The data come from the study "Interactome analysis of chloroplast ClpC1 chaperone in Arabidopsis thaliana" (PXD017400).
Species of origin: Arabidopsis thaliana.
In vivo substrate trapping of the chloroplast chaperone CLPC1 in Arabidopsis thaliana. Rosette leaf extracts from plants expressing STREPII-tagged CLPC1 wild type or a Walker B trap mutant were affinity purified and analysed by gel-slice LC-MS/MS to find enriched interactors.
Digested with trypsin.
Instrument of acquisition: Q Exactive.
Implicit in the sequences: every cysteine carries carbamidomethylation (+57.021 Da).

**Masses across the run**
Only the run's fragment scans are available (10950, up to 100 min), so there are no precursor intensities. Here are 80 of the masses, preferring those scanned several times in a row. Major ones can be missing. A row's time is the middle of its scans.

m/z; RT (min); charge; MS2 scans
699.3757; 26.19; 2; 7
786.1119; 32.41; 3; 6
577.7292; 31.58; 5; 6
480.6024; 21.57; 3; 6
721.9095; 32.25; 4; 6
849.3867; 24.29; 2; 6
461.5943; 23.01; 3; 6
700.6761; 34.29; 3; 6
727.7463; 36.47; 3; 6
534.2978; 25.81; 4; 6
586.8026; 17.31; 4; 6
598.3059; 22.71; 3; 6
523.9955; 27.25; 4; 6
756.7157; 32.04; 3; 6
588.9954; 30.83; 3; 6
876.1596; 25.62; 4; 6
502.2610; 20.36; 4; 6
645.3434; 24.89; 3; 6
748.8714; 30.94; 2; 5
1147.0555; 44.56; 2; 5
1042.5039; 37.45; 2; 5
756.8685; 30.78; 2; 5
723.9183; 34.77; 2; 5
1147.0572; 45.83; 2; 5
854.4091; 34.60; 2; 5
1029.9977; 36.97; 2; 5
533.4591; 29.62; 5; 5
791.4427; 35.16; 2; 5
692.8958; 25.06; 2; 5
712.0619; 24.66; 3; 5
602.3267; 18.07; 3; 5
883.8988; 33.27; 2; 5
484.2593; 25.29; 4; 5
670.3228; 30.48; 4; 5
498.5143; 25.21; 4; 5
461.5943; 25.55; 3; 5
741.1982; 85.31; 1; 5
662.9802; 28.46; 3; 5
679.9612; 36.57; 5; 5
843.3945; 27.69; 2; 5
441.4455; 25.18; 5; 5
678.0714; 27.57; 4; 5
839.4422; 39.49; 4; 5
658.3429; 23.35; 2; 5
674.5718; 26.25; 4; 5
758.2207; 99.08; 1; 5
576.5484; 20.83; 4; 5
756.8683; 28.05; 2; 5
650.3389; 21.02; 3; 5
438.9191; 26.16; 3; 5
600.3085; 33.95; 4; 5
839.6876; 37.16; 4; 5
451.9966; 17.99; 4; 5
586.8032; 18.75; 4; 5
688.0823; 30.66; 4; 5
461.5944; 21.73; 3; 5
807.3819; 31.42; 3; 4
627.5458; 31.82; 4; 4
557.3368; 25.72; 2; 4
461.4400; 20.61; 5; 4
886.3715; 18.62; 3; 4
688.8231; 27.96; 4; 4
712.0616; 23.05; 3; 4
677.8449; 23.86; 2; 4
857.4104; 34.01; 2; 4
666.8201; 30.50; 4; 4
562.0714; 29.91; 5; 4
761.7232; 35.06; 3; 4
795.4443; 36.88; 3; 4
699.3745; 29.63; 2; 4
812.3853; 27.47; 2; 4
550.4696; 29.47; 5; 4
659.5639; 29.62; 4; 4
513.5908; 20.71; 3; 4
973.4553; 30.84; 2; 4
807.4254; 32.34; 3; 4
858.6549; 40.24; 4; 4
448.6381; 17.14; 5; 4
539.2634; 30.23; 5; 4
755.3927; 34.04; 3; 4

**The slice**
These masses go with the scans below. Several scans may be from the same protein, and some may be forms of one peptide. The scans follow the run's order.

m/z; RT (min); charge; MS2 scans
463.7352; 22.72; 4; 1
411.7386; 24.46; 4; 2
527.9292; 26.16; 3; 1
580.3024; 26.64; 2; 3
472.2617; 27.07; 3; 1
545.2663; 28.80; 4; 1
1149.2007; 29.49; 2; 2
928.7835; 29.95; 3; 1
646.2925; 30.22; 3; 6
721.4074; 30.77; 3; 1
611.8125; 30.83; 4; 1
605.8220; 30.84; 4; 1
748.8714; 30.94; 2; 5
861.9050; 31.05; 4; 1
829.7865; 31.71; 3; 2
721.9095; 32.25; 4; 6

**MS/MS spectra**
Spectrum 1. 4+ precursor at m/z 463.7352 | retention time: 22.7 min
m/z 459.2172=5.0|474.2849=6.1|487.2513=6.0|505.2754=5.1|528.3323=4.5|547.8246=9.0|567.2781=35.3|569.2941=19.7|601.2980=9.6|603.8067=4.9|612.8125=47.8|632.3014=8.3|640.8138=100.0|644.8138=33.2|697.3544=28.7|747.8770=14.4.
Fragment ions: 474.2849 = y(4) | 567.2781 = y(9)^2 | 640.8138 = y(10)^2 | 697.3544 = y(11)^2 | 747.8770 = y(12)^2 | 459.2172 = b(5)
Best match: VSGNTIFCLDRDGKNR - probable
From: Coatomer subunit alpha-2 (At2g21390, Q9SJT9)

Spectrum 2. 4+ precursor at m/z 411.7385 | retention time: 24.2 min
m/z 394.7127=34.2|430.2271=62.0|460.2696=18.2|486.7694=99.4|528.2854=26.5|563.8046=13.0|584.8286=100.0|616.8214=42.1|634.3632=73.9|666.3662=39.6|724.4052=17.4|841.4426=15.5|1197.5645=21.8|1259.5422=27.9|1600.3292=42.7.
Fragment ions: 430.2271 = y(7)^2 | 486.7694 = y(8)^2 | 616.8214 = y(10)^2 | 666.3662 = y(11)^2 | 841.4426 = y(7)-H2O | 584.8286 = y(10)-CH4SO^2 | 634.3632 = y(11)-CH4SO^2
Best match: AIKVIM(+15.99)LAQEEARR - probable
From: Chaperone protein ClpC1, chloroplastic (CLPC1, Q9FI56)

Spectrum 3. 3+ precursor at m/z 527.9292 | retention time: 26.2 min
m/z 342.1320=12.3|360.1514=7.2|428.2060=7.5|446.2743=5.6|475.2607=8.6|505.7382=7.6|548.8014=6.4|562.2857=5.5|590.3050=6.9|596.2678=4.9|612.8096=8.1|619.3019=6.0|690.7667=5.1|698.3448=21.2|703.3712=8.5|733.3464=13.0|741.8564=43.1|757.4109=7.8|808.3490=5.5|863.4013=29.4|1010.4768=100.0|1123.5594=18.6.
Against scan 1, the neutral mass is about 270.15 Da lighter. Moved by the same mass, divided by the ion's charge: scan 1's y(10)^2 to 505.7382 (y(8)^2 here), y(11)^2 to 562.2857 (y(9)^2 here), y(12)^2 to 612.8096 (y(10)^2 here).
Fragment ions: 475.2607 = y(4) | 703.3712 = y(6) | 863.4013 = y(7) | 1010.4768 = y(8) | 505.7382 = y(8)^2 | 1123.5594 = y(9) | 562.2857 = y(9)^2 | 612.8096 = y(10)^2 | 698.3448 = y(12)^2 | 741.8564 = y(13)^2 | 733.3464 = y(13)-NH3^2 | 360.1514 = int. SGNT
Best match: VSGNTIFCLDRDGK - secure
From: Coatomer subunit alpha-2 (At2g21390, Q9SJT9) (or a close relative)

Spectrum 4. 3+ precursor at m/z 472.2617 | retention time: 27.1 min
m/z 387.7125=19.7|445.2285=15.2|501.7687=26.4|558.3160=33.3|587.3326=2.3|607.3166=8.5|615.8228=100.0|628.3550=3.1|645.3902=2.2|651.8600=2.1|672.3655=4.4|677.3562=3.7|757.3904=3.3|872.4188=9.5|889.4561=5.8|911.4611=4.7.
Fragment ions: 645.3902 = y(6) | 387.7125 = y(7)^2 | 889.4561 = y(8) | 445.2285 = y(8)^2 | 501.7687 = y(9)^2 | 558.3160 = y(10)^2 | 615.8228 = y(11)^2 | 672.3655 = y(12)^2 | 628.3550 = y(6)-NH3 | 757.3904 = y(7)-NH3 | 872.4188 = y(8)-NH3 | 607.3166 = y(11)-NH3^2
Best match: AIDLIDEAGSRVR - secure
From: Chaperone protein ClpC1, chloroplastic (CLPC1, Q9FI56) (or a close relative)

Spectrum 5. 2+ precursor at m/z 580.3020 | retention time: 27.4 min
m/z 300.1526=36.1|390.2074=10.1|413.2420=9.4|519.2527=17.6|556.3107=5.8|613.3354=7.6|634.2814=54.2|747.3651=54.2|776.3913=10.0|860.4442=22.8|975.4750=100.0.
Fragment ions: 390.2074 = y(4) | 519.2527 = y(5) | 634.2814 = y(6) | 747.3651 = y(7) | 860.4442 = y(8) | 975.4750 = y(9) | 300.1526 = b(3) | 413.2420 = b(4)
Best match: AIDLIDEAGSR - secure
From: Chaperone protein ClpC1, chloroplastic (CLPC1, Q9FI56) (or a close relative)

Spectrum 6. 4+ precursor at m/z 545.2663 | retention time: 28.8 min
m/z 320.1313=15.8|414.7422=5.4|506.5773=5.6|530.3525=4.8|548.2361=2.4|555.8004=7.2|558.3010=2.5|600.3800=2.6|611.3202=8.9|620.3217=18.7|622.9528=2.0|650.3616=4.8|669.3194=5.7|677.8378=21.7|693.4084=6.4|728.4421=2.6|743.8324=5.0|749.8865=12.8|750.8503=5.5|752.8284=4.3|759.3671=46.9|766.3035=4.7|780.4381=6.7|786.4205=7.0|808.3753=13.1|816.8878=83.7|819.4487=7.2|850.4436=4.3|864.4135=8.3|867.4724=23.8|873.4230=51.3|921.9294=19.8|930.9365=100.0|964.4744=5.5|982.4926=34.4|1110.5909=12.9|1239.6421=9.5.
Fragment ions: 693.4084 = y(5) | 780.4381 = y(6) | 867.4724 = y(7) | 982.4926 = y(8) | 1110.5909 = y(9) | 555.8004 = y(9)^2 | 1239.6421 = y(10) | 620.3217 = y(10)^2 | 677.8378 = y(11)^2 | 759.3671 = y(12)^2 | 506.5773 = y(12)^3 | 816.8878 = y(13)^2 | 873.4230 = y(14)^2 | 930.9365 = y(15)^2 | 850.4436 = y(7)-NH3 | 964.4744 = y(8)-H2O | 611.3202 = y(10)-H2O^2 | 669.3194 = y(11)-NH3^2 | 750.8503 = y(12)-NH3^2 | 808.3753 = y(13)-NH3^2 | 864.4135 = y(14)-H2O^2 | 921.9294 = y(15)-H2O^2
Best match: IGFDLDYDEKDSSYNRIK - secure
From: Chaperone protein ClpC1, chloroplastic (CLPC1, Q9FI56)

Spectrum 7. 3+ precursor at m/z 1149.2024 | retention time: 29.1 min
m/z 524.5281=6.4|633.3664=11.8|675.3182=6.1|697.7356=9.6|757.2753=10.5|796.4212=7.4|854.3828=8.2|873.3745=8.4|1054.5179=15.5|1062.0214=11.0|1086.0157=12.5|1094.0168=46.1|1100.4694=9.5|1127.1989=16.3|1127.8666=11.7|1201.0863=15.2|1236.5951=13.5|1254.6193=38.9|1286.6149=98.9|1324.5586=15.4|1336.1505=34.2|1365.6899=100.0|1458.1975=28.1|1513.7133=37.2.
Fragment ions: 633.3664 = y(6) | 796.4212 = y(7) | 1054.5179 = y(9) | 1365.6899 = y(12) | 1094.0168 = y(21)^2 | 1201.0863 = y(23)^2 | 1236.5951 = y(24)^2 | 1458.1975 = y(28)^2 | 873.3745 = b(8) | 1062.0214 = y(21)-CH4SO^2 | 757.2753 = b(7)-NH3
Best match: MVGENNEVTAN(+0.98)VGGGSSSNKM(+15.99)PTLEEYGTNLTK - uncertain; else MVGENN(+0.98)EVTANVGGGSSSNKM(+15.99)PTLEEYGTNLTK - outside chance; else MVGENNEVTANVGGGSSSNKM(+15.99)PTLEEYGTNLTK with an M+1 precursor - outside chance; else MVGENNEVTANVGGGSSSN(+0.98)KM(+15.99)PTLEEYGTNLTK - outside chance
From: Chaperone protein ClpC1, chloroplastic (CLPC1, Q9FI56)

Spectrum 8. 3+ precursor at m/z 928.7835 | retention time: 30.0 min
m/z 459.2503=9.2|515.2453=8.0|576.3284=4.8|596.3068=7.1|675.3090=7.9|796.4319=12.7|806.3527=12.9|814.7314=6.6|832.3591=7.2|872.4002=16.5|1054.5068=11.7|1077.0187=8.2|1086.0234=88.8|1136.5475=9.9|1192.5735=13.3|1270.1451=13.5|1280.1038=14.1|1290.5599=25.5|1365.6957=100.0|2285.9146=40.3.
Fragment ions: 576.3284 = y(5) | 796.4319 = y(7) | 1054.5068 = y(9) | 1365.6957 = y(12) | 1086.0234 = y(21)^2 | 1192.5735 = y(23)^2 | 515.2453 = b(5) | 872.4002 = b(10) | 1077.0187 = y(21)-H2O^2 | 596.3068 = b(6)-H2O
Best match: EVTANVGGGSSSNKMPTLEEYGTNLTK - probable
From: Chaperone protein ClpC1, chloroplastic (CLPC1, Q9FI56)

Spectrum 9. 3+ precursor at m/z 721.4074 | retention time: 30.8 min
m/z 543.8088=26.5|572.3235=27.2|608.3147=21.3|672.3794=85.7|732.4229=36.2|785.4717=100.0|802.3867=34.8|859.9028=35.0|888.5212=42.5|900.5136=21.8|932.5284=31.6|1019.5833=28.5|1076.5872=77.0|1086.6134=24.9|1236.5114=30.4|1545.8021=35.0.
Fragment ions: 732.4229 = y(7) | 888.5212 = y(9) | 1086.6134 = y(11) | 543.8088 = y(11)^2 | 572.3235 = y(12)^2 | 672.3794 = b(6) | 785.4717 = b(7) | 932.5284 = b(8) | 1019.5833 = b(9) | 1076.5872 = b(10)
Best match: RPIASFIFSGPTGVGKSELAK - probable
From: Chaperone protein ClpC1, chloroplastic (CLPC1, Q9FI56) (or a close relative)

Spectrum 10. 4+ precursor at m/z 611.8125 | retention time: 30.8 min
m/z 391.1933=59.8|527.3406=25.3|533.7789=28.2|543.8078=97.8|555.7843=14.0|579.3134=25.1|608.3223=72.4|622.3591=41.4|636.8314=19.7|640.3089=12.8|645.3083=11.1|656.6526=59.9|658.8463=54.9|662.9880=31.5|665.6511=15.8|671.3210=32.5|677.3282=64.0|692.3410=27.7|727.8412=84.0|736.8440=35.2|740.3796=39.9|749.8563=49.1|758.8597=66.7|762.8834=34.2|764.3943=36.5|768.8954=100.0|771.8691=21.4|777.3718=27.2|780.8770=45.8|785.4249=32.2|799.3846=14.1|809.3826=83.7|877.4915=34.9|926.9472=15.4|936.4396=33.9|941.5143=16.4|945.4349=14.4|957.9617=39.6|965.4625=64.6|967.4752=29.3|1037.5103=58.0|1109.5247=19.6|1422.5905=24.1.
Fragment ions: no assignments
Best match: no peptide assigned

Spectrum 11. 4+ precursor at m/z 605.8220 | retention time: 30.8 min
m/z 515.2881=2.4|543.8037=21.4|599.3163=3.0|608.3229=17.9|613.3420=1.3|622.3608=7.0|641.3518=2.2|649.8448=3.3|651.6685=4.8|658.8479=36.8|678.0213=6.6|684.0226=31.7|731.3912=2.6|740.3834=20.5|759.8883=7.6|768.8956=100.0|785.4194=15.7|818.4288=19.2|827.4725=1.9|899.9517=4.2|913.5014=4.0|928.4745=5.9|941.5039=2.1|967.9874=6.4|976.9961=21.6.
Fragment ions: 515.2881 = y(9)^2 | 543.8037 = y(10)^2 | 608.3229 = y(11)^2 | 658.8479 = y(12)^2 | 740.3834 = y(13)^2 | 768.8956 = y(14)^2 | 818.4288 = y(15)^2 | 899.9517 = y(16)^2 | 928.4745 = y(17)^2 | 976.9961 = y(18)^2 | 651.6685 = y(18)^3 | 684.0226 = y(19)^3 | 622.3608 = b(7) | 785.4194 = b(8) | 941.5039 = b(10) | 613.3420 = y(5)-NH3 | 827.4725 = y(7)-NH3 | 599.3163 = y(11)-H2O^2 | 649.8448 = y(12)-H2O^2 | 759.8883 = y(14)-H2O^2 | 967.9874 = y(18)-H2O^2
Best match: LIGSPPGYVGYTEGGQLTEAVRR - secure
From: Chaperone protein ClpC1, chloroplastic (CLPC1, Q9FI56) (or a close relative)

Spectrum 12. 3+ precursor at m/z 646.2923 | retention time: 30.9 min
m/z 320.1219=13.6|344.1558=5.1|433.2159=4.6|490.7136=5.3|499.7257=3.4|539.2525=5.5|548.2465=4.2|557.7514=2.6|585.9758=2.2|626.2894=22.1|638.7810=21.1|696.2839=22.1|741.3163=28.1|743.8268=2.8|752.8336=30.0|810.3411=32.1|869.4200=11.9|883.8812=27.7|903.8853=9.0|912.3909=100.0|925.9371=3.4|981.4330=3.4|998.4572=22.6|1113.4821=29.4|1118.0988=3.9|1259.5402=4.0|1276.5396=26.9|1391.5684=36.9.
Relative to scan 6, this peptide measures about 241.18 Da lighter. Shifted by that mass: scan 6's y(6) to 539.2525 (y(4) here), y(7) to 626.2894 (y(5) here), y(8) to 741.3163 (y(6) here), y(9) to 869.4200 (y(7) here), y(10) to 998.4572 (y(8) here).
Fragment ions: 539.2525 = y(4) | 626.2894 = y(5) | 741.3163 = y(6) | 869.4200 = y(7) | 998.4572 = y(8) | 499.7257 = y(8)^2 | 1113.4821 = y(9) | 1276.5396 = y(10) | 638.7810 = y(10)^2 | 1391.5684 = y(11) | 696.2839 = y(11)^2 | 752.8336 = y(12)^2 | 810.3411 = y(13)^2 | 883.8812 = y(14)^2 | 912.3909 = y(15)^2 | 433.2159 = b(4) | 981.4330 = y(8)-NH3 | 548.2465 = y(9)-H2O^2 | 1259.5402 = y(10)-NH3 | 743.8268 = y(12)-H2O^2 | 903.8853 = y(15)-NH3^2 | 320.1219 = int. GFD
Best match: IGFDLDYDEKDSSYNR - secure
From: Chaperone protein ClpC1, chloroplastic (CLPC1, Q9FI56)

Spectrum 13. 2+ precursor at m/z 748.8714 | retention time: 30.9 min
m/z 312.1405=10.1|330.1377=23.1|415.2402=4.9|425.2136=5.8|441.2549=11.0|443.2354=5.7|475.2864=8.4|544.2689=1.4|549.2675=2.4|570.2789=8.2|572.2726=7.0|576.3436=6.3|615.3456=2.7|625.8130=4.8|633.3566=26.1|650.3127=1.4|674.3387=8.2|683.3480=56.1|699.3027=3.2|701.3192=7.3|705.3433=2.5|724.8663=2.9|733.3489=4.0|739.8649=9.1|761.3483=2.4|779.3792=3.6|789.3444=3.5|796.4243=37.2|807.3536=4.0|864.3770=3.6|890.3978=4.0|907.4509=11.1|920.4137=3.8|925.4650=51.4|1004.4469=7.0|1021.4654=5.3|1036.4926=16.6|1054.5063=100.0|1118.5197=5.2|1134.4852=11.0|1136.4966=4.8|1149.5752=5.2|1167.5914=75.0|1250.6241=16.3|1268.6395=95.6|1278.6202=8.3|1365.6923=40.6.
Against scan 8, this peptide measures about 1287.60 Da lighter. Recurring here: that scan's y(7), y(9) and y(12).
Fragment ions: 475.2864 = y(4) | 576.3436 = y(5) | 633.3566 = y(6) | 796.4243 = y(7) | 925.4650 = y(8) | 1054.5063 = y(9) | 1167.5914 = y(10) | 1268.6395 = y(11) | 1365.6923 = y(12) | 683.3480 = y(12)^2 | 443.2354 = b(4) | 572.2726 = b(5) | 701.3192 = b(6) | 864.3770 = b(7) | 1136.4966 = b(10) | 615.3456 = y(6)-H2O | 907.4509 = y(8)-H2O | 1036.4926 = y(9)-H2O | 1149.5752 = y(10)-H2O | 1250.6241 = y(11)-H2O | 625.8130 = y(11)-H2O^2 | 674.3387 = y(12)-H2O^2 | 312.1405 = b(3)-H2O | 1004.4469 = b(9)-H2O | 415.2402 = a(4) | 739.8649 = precursor-H2O^2 | 570.2789 = int. PTLEE
Best match: MPTLEEYGTNLTK - secure
From: Chaperone protein ClpC1, chloroplastic (CLPC1, Q9FI56) (or a close relative)

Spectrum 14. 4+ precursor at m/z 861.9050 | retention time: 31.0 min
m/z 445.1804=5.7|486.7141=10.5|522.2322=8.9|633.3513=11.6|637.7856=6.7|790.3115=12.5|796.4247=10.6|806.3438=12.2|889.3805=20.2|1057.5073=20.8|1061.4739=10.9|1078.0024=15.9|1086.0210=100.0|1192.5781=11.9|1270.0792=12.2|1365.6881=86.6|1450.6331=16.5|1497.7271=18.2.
Relative to scan 8, this peptide measures about 660.26 Da heavier. Shared peaks include that scan's y(7), y(12), y(21)^2 and y(23)^2.
Fragment ions: 633.3513 = y(6) | 796.4247 = y(7) | 1365.6881 = y(12) | 1057.5073 = y(20)^2 | 1086.0210 = y(21)^2 | 1192.5781 = y(23)^2 | 790.3115 = b(7) | 889.3805 = b(8) | 1061.4739 = b(10) | 1270.0792 = y(25)-NH3^2 | 1497.7271 = y(29)-H2O^2
Best match: M(+15.99)VGENNEVTANVGGGSSSNKMPTLEEYGTNLTK - probable
From: Chaperone protein ClpC1, chloroplastic (CLPC1, Q9FI56)

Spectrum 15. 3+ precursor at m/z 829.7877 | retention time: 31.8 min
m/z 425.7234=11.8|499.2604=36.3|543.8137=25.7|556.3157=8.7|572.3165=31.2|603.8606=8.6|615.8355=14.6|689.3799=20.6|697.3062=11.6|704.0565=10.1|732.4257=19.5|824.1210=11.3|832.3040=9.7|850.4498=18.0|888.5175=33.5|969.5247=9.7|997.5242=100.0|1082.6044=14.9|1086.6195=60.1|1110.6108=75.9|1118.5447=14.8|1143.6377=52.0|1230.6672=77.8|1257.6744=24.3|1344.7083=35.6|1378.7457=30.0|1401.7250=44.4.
Relative to scan 9, this peptide measures about 325.14 Da heavier. Recurring here: scan 9's y(7), y(9), y(11), y(11)^2 and y(12)^2. Moved by the same mass: that scan's b(6) to 997.5242 (b(9) here), b(7) to 1110.6108 (b(10) here), b(8) to 1257.6744 (b(11) here), b(9) to 1344.7083 (b(12) here), b(10) to 1401.7250 (b(13) here).
Fragment ions: 732.4257 = y(7) | 888.5175 = y(9) | 1086.6195 = y(11) | 543.8137 = y(11)^2 | 1143.6377 = y(12) | 572.3165 = y(12)^2 | 1230.6672 = y(13) | 615.8355 = y(13)^2 | 689.3799 = y(14)^2 | 850.4498 = b(8) | 425.7234 = b(8)^2 | 997.5242 = b(9) | 499.2604 = b(9)^2 | 1110.6108 = b(10) | 1257.6744 = b(11) | 1344.7083 = b(12) | 1401.7250 = b(13) | 969.5247 = a(9) | 1082.6044 = a(10) | 824.1210 = precursor-NH3^3
Best match: NPNRPIASFIFSGPTGVGKSELAK - probable
From: Chaperone protein ClpC1, chloroplastic (CLPC1, Q9FI56) (or a close relative)

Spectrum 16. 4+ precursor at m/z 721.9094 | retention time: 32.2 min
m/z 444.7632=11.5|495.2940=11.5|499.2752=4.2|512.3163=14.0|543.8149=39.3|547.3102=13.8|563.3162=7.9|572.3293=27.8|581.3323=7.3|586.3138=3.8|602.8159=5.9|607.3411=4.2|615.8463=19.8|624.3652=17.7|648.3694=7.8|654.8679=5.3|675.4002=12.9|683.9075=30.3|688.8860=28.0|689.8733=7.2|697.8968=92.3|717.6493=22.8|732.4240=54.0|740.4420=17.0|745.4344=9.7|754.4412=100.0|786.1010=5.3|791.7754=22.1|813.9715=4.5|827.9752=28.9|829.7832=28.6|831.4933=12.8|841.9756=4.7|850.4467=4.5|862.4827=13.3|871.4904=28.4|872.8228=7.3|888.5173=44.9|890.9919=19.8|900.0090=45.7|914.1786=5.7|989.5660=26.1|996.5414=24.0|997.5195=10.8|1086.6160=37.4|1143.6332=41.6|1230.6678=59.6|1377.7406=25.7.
Relative to scan 15, the neutral mass is about 397.27 Da heavier. Recurring here: that scan's y(7), y(9), y(11), y(11)^2, y(12), y(12)^2, y(13) and y(13)^2. Shifted by that mass, divided by the ion's charge: scan 15's b(8)^2 to 624.3652 (b(12)^2 here), b(9)^2 to 697.8968 (b(13)^2 here).
Fragment ions: 547.3102 = y(5) | 675.4002 = y(6) | 732.4240 = y(7) | 831.4933 = y(8) | 888.5173 = y(9) | 444.7632 = y(9)^2 | 989.5660 = y(10) | 495.2940 = y(10)^2 | 1086.6160 = y(11) | 543.8149 = y(11)^2 | 1143.6332 = y(12) | 572.3293 = y(12)^2 | 1230.6678 = y(13) | 615.8463 = y(13)^2 | 1377.7406 = y(14) | 791.7754 = y(23)^3 | 829.7832 = y(24)^3 | 512.3163 = b(5) | 624.3652 = b(12)^2 | 697.8968 = b(13)^2 | 754.4412 = b(14)^2 | 827.9752 = b(15)^2 | 871.4904 = b(16)^2 | 581.3323 = b(16)^3 | 900.0090 = b(17)^2 | 563.3162 = y(12)-H2O^2 | 862.4827 = b(8)-NH3 | 688.8860 = b(13)-H2O^2 | 745.4344 = b(14)-H2O^2 | 890.9919 = b(17)-H2O^2 | 717.6493 = precursor-NH3^4
Best match: VGLKNPNRPIASFIFSGPTGVGKSELAK - secure
From: Chaperone protein ClpC1, chloroplastic (CLPC1, Q9FI56) (or a close relative)

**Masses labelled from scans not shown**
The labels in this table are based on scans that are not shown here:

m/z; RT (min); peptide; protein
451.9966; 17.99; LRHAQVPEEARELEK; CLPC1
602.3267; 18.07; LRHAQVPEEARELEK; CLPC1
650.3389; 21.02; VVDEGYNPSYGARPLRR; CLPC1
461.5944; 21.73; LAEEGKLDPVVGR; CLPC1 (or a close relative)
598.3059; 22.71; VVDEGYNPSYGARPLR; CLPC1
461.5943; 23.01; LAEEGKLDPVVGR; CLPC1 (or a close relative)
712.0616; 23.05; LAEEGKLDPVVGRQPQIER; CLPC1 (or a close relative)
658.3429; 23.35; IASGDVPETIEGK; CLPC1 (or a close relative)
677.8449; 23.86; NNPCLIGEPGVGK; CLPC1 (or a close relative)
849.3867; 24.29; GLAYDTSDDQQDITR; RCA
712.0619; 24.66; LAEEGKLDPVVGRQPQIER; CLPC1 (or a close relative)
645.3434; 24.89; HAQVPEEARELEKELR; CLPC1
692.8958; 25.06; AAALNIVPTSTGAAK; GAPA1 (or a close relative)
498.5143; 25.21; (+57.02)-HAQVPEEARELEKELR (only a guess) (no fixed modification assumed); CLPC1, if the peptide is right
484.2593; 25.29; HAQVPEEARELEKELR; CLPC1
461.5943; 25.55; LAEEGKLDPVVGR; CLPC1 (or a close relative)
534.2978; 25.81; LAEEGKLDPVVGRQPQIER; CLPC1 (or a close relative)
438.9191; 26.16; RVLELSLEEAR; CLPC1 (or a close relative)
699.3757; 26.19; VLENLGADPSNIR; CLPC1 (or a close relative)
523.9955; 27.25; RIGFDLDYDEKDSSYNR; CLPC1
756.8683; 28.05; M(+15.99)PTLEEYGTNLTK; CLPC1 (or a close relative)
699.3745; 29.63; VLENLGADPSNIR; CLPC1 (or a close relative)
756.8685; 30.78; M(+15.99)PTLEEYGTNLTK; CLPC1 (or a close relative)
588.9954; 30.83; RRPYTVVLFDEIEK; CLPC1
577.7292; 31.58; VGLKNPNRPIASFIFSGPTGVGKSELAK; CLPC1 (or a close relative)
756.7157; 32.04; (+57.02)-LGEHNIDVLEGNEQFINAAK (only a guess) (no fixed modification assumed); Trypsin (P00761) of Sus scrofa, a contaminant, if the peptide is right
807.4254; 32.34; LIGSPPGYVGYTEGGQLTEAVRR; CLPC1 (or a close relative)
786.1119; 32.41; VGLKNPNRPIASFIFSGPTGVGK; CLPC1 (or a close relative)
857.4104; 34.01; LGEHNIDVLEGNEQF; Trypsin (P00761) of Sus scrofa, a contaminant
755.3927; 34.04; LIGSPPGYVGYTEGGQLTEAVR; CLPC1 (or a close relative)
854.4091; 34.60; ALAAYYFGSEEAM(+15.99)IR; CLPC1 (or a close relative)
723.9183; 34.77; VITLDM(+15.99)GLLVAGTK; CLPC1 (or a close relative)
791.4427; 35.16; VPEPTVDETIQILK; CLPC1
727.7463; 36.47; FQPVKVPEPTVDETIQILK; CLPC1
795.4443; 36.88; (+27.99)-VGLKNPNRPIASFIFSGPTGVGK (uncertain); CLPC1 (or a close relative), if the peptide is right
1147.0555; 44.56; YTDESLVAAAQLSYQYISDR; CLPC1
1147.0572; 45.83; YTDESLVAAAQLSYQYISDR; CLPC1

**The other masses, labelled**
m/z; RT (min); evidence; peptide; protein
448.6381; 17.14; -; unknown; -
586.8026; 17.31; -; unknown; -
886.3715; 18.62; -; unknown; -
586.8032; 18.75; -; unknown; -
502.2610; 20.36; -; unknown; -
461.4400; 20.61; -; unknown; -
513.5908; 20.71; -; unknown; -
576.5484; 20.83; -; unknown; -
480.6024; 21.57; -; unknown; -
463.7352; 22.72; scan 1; VSGNTIFCLDRDGKNR; At2g21390
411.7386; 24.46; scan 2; AIKVIM(+15.99)LAQEEARR; CLPC1
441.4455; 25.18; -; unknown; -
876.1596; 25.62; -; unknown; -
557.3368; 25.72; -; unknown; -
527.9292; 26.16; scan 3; VSGNTIFCLDRDGK; At2g21390 (or a close relative)
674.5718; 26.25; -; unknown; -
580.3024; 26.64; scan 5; AIDLIDEAGSR; CLPC1 (or a close relative)
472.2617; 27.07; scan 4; AIDLIDEAGSRVR; CLPC1 (or a close relative)
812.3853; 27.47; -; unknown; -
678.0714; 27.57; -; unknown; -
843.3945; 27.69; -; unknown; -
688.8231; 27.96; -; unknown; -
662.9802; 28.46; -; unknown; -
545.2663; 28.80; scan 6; IGFDLDYDEKDSSYNRIK; CLPC1
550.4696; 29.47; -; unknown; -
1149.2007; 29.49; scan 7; MVGENNEVTAN(+0.98)VGGGSSSNKM(+15.99)PTLEEYGTNLTK (modification uncertain); CLPC1
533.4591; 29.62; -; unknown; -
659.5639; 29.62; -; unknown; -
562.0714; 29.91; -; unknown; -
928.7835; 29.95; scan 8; EVTANVGGGSSSNKMPTLEEYGTNLTK; CLPC1
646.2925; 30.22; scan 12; IGFDLDYDEKDSSYNR; CLPC1
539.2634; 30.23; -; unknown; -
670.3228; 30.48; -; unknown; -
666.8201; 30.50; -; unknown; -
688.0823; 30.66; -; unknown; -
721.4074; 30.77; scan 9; RPIASFIFSGPTGVGKSELAK; CLPC1 (or a close relative)
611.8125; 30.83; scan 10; unknown; -
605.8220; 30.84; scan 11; LIGSPPGYVGYTEGGQLTEAVRR; CLPC1 (or a close relative)
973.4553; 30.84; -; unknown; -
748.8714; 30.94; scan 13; MPTLEEYGTNLTK; CLPC1 (or a close relative)
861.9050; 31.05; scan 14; M(+15.99)VGENNEVTANVGGGSSSNKMPTLEEYGTNLTK; CLPC1
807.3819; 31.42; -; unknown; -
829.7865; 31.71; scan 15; NPNRPIASFIFSGPTGVGKSELAK; CLPC1 (or a close relative)
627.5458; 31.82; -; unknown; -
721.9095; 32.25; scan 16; VGLKNPNRPIASFIFSGPTGVGKSELAK; CLPC1 (or a close relative)
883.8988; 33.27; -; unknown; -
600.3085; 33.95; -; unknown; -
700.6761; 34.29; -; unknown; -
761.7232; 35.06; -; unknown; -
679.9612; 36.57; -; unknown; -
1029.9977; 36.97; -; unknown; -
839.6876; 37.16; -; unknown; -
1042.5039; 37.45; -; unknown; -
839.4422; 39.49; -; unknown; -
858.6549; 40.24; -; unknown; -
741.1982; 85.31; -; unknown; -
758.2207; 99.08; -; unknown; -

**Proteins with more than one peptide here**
- Scans 1 and 3: 2 peptides of Coatomer subunit alpha-2 (At2g21390, Q9SJT9). These scans cover residues 575-590 of its 1218 residues. 1 of the peptides could also come from a close relative.
- Scans 2, 4, 5, 6, 7, 8, 9, 11, 12, 13, 14, 15 and 16: 12 peptides of Chaperone protein ClpC1, chloroplastic (CLPC1, Q9FI56). These scans cover residues 102-115, 234-266, 485-497, 629-656, 686-708 and 772-789 of its 929 residues. 7 of the peptides could also come from a close relative.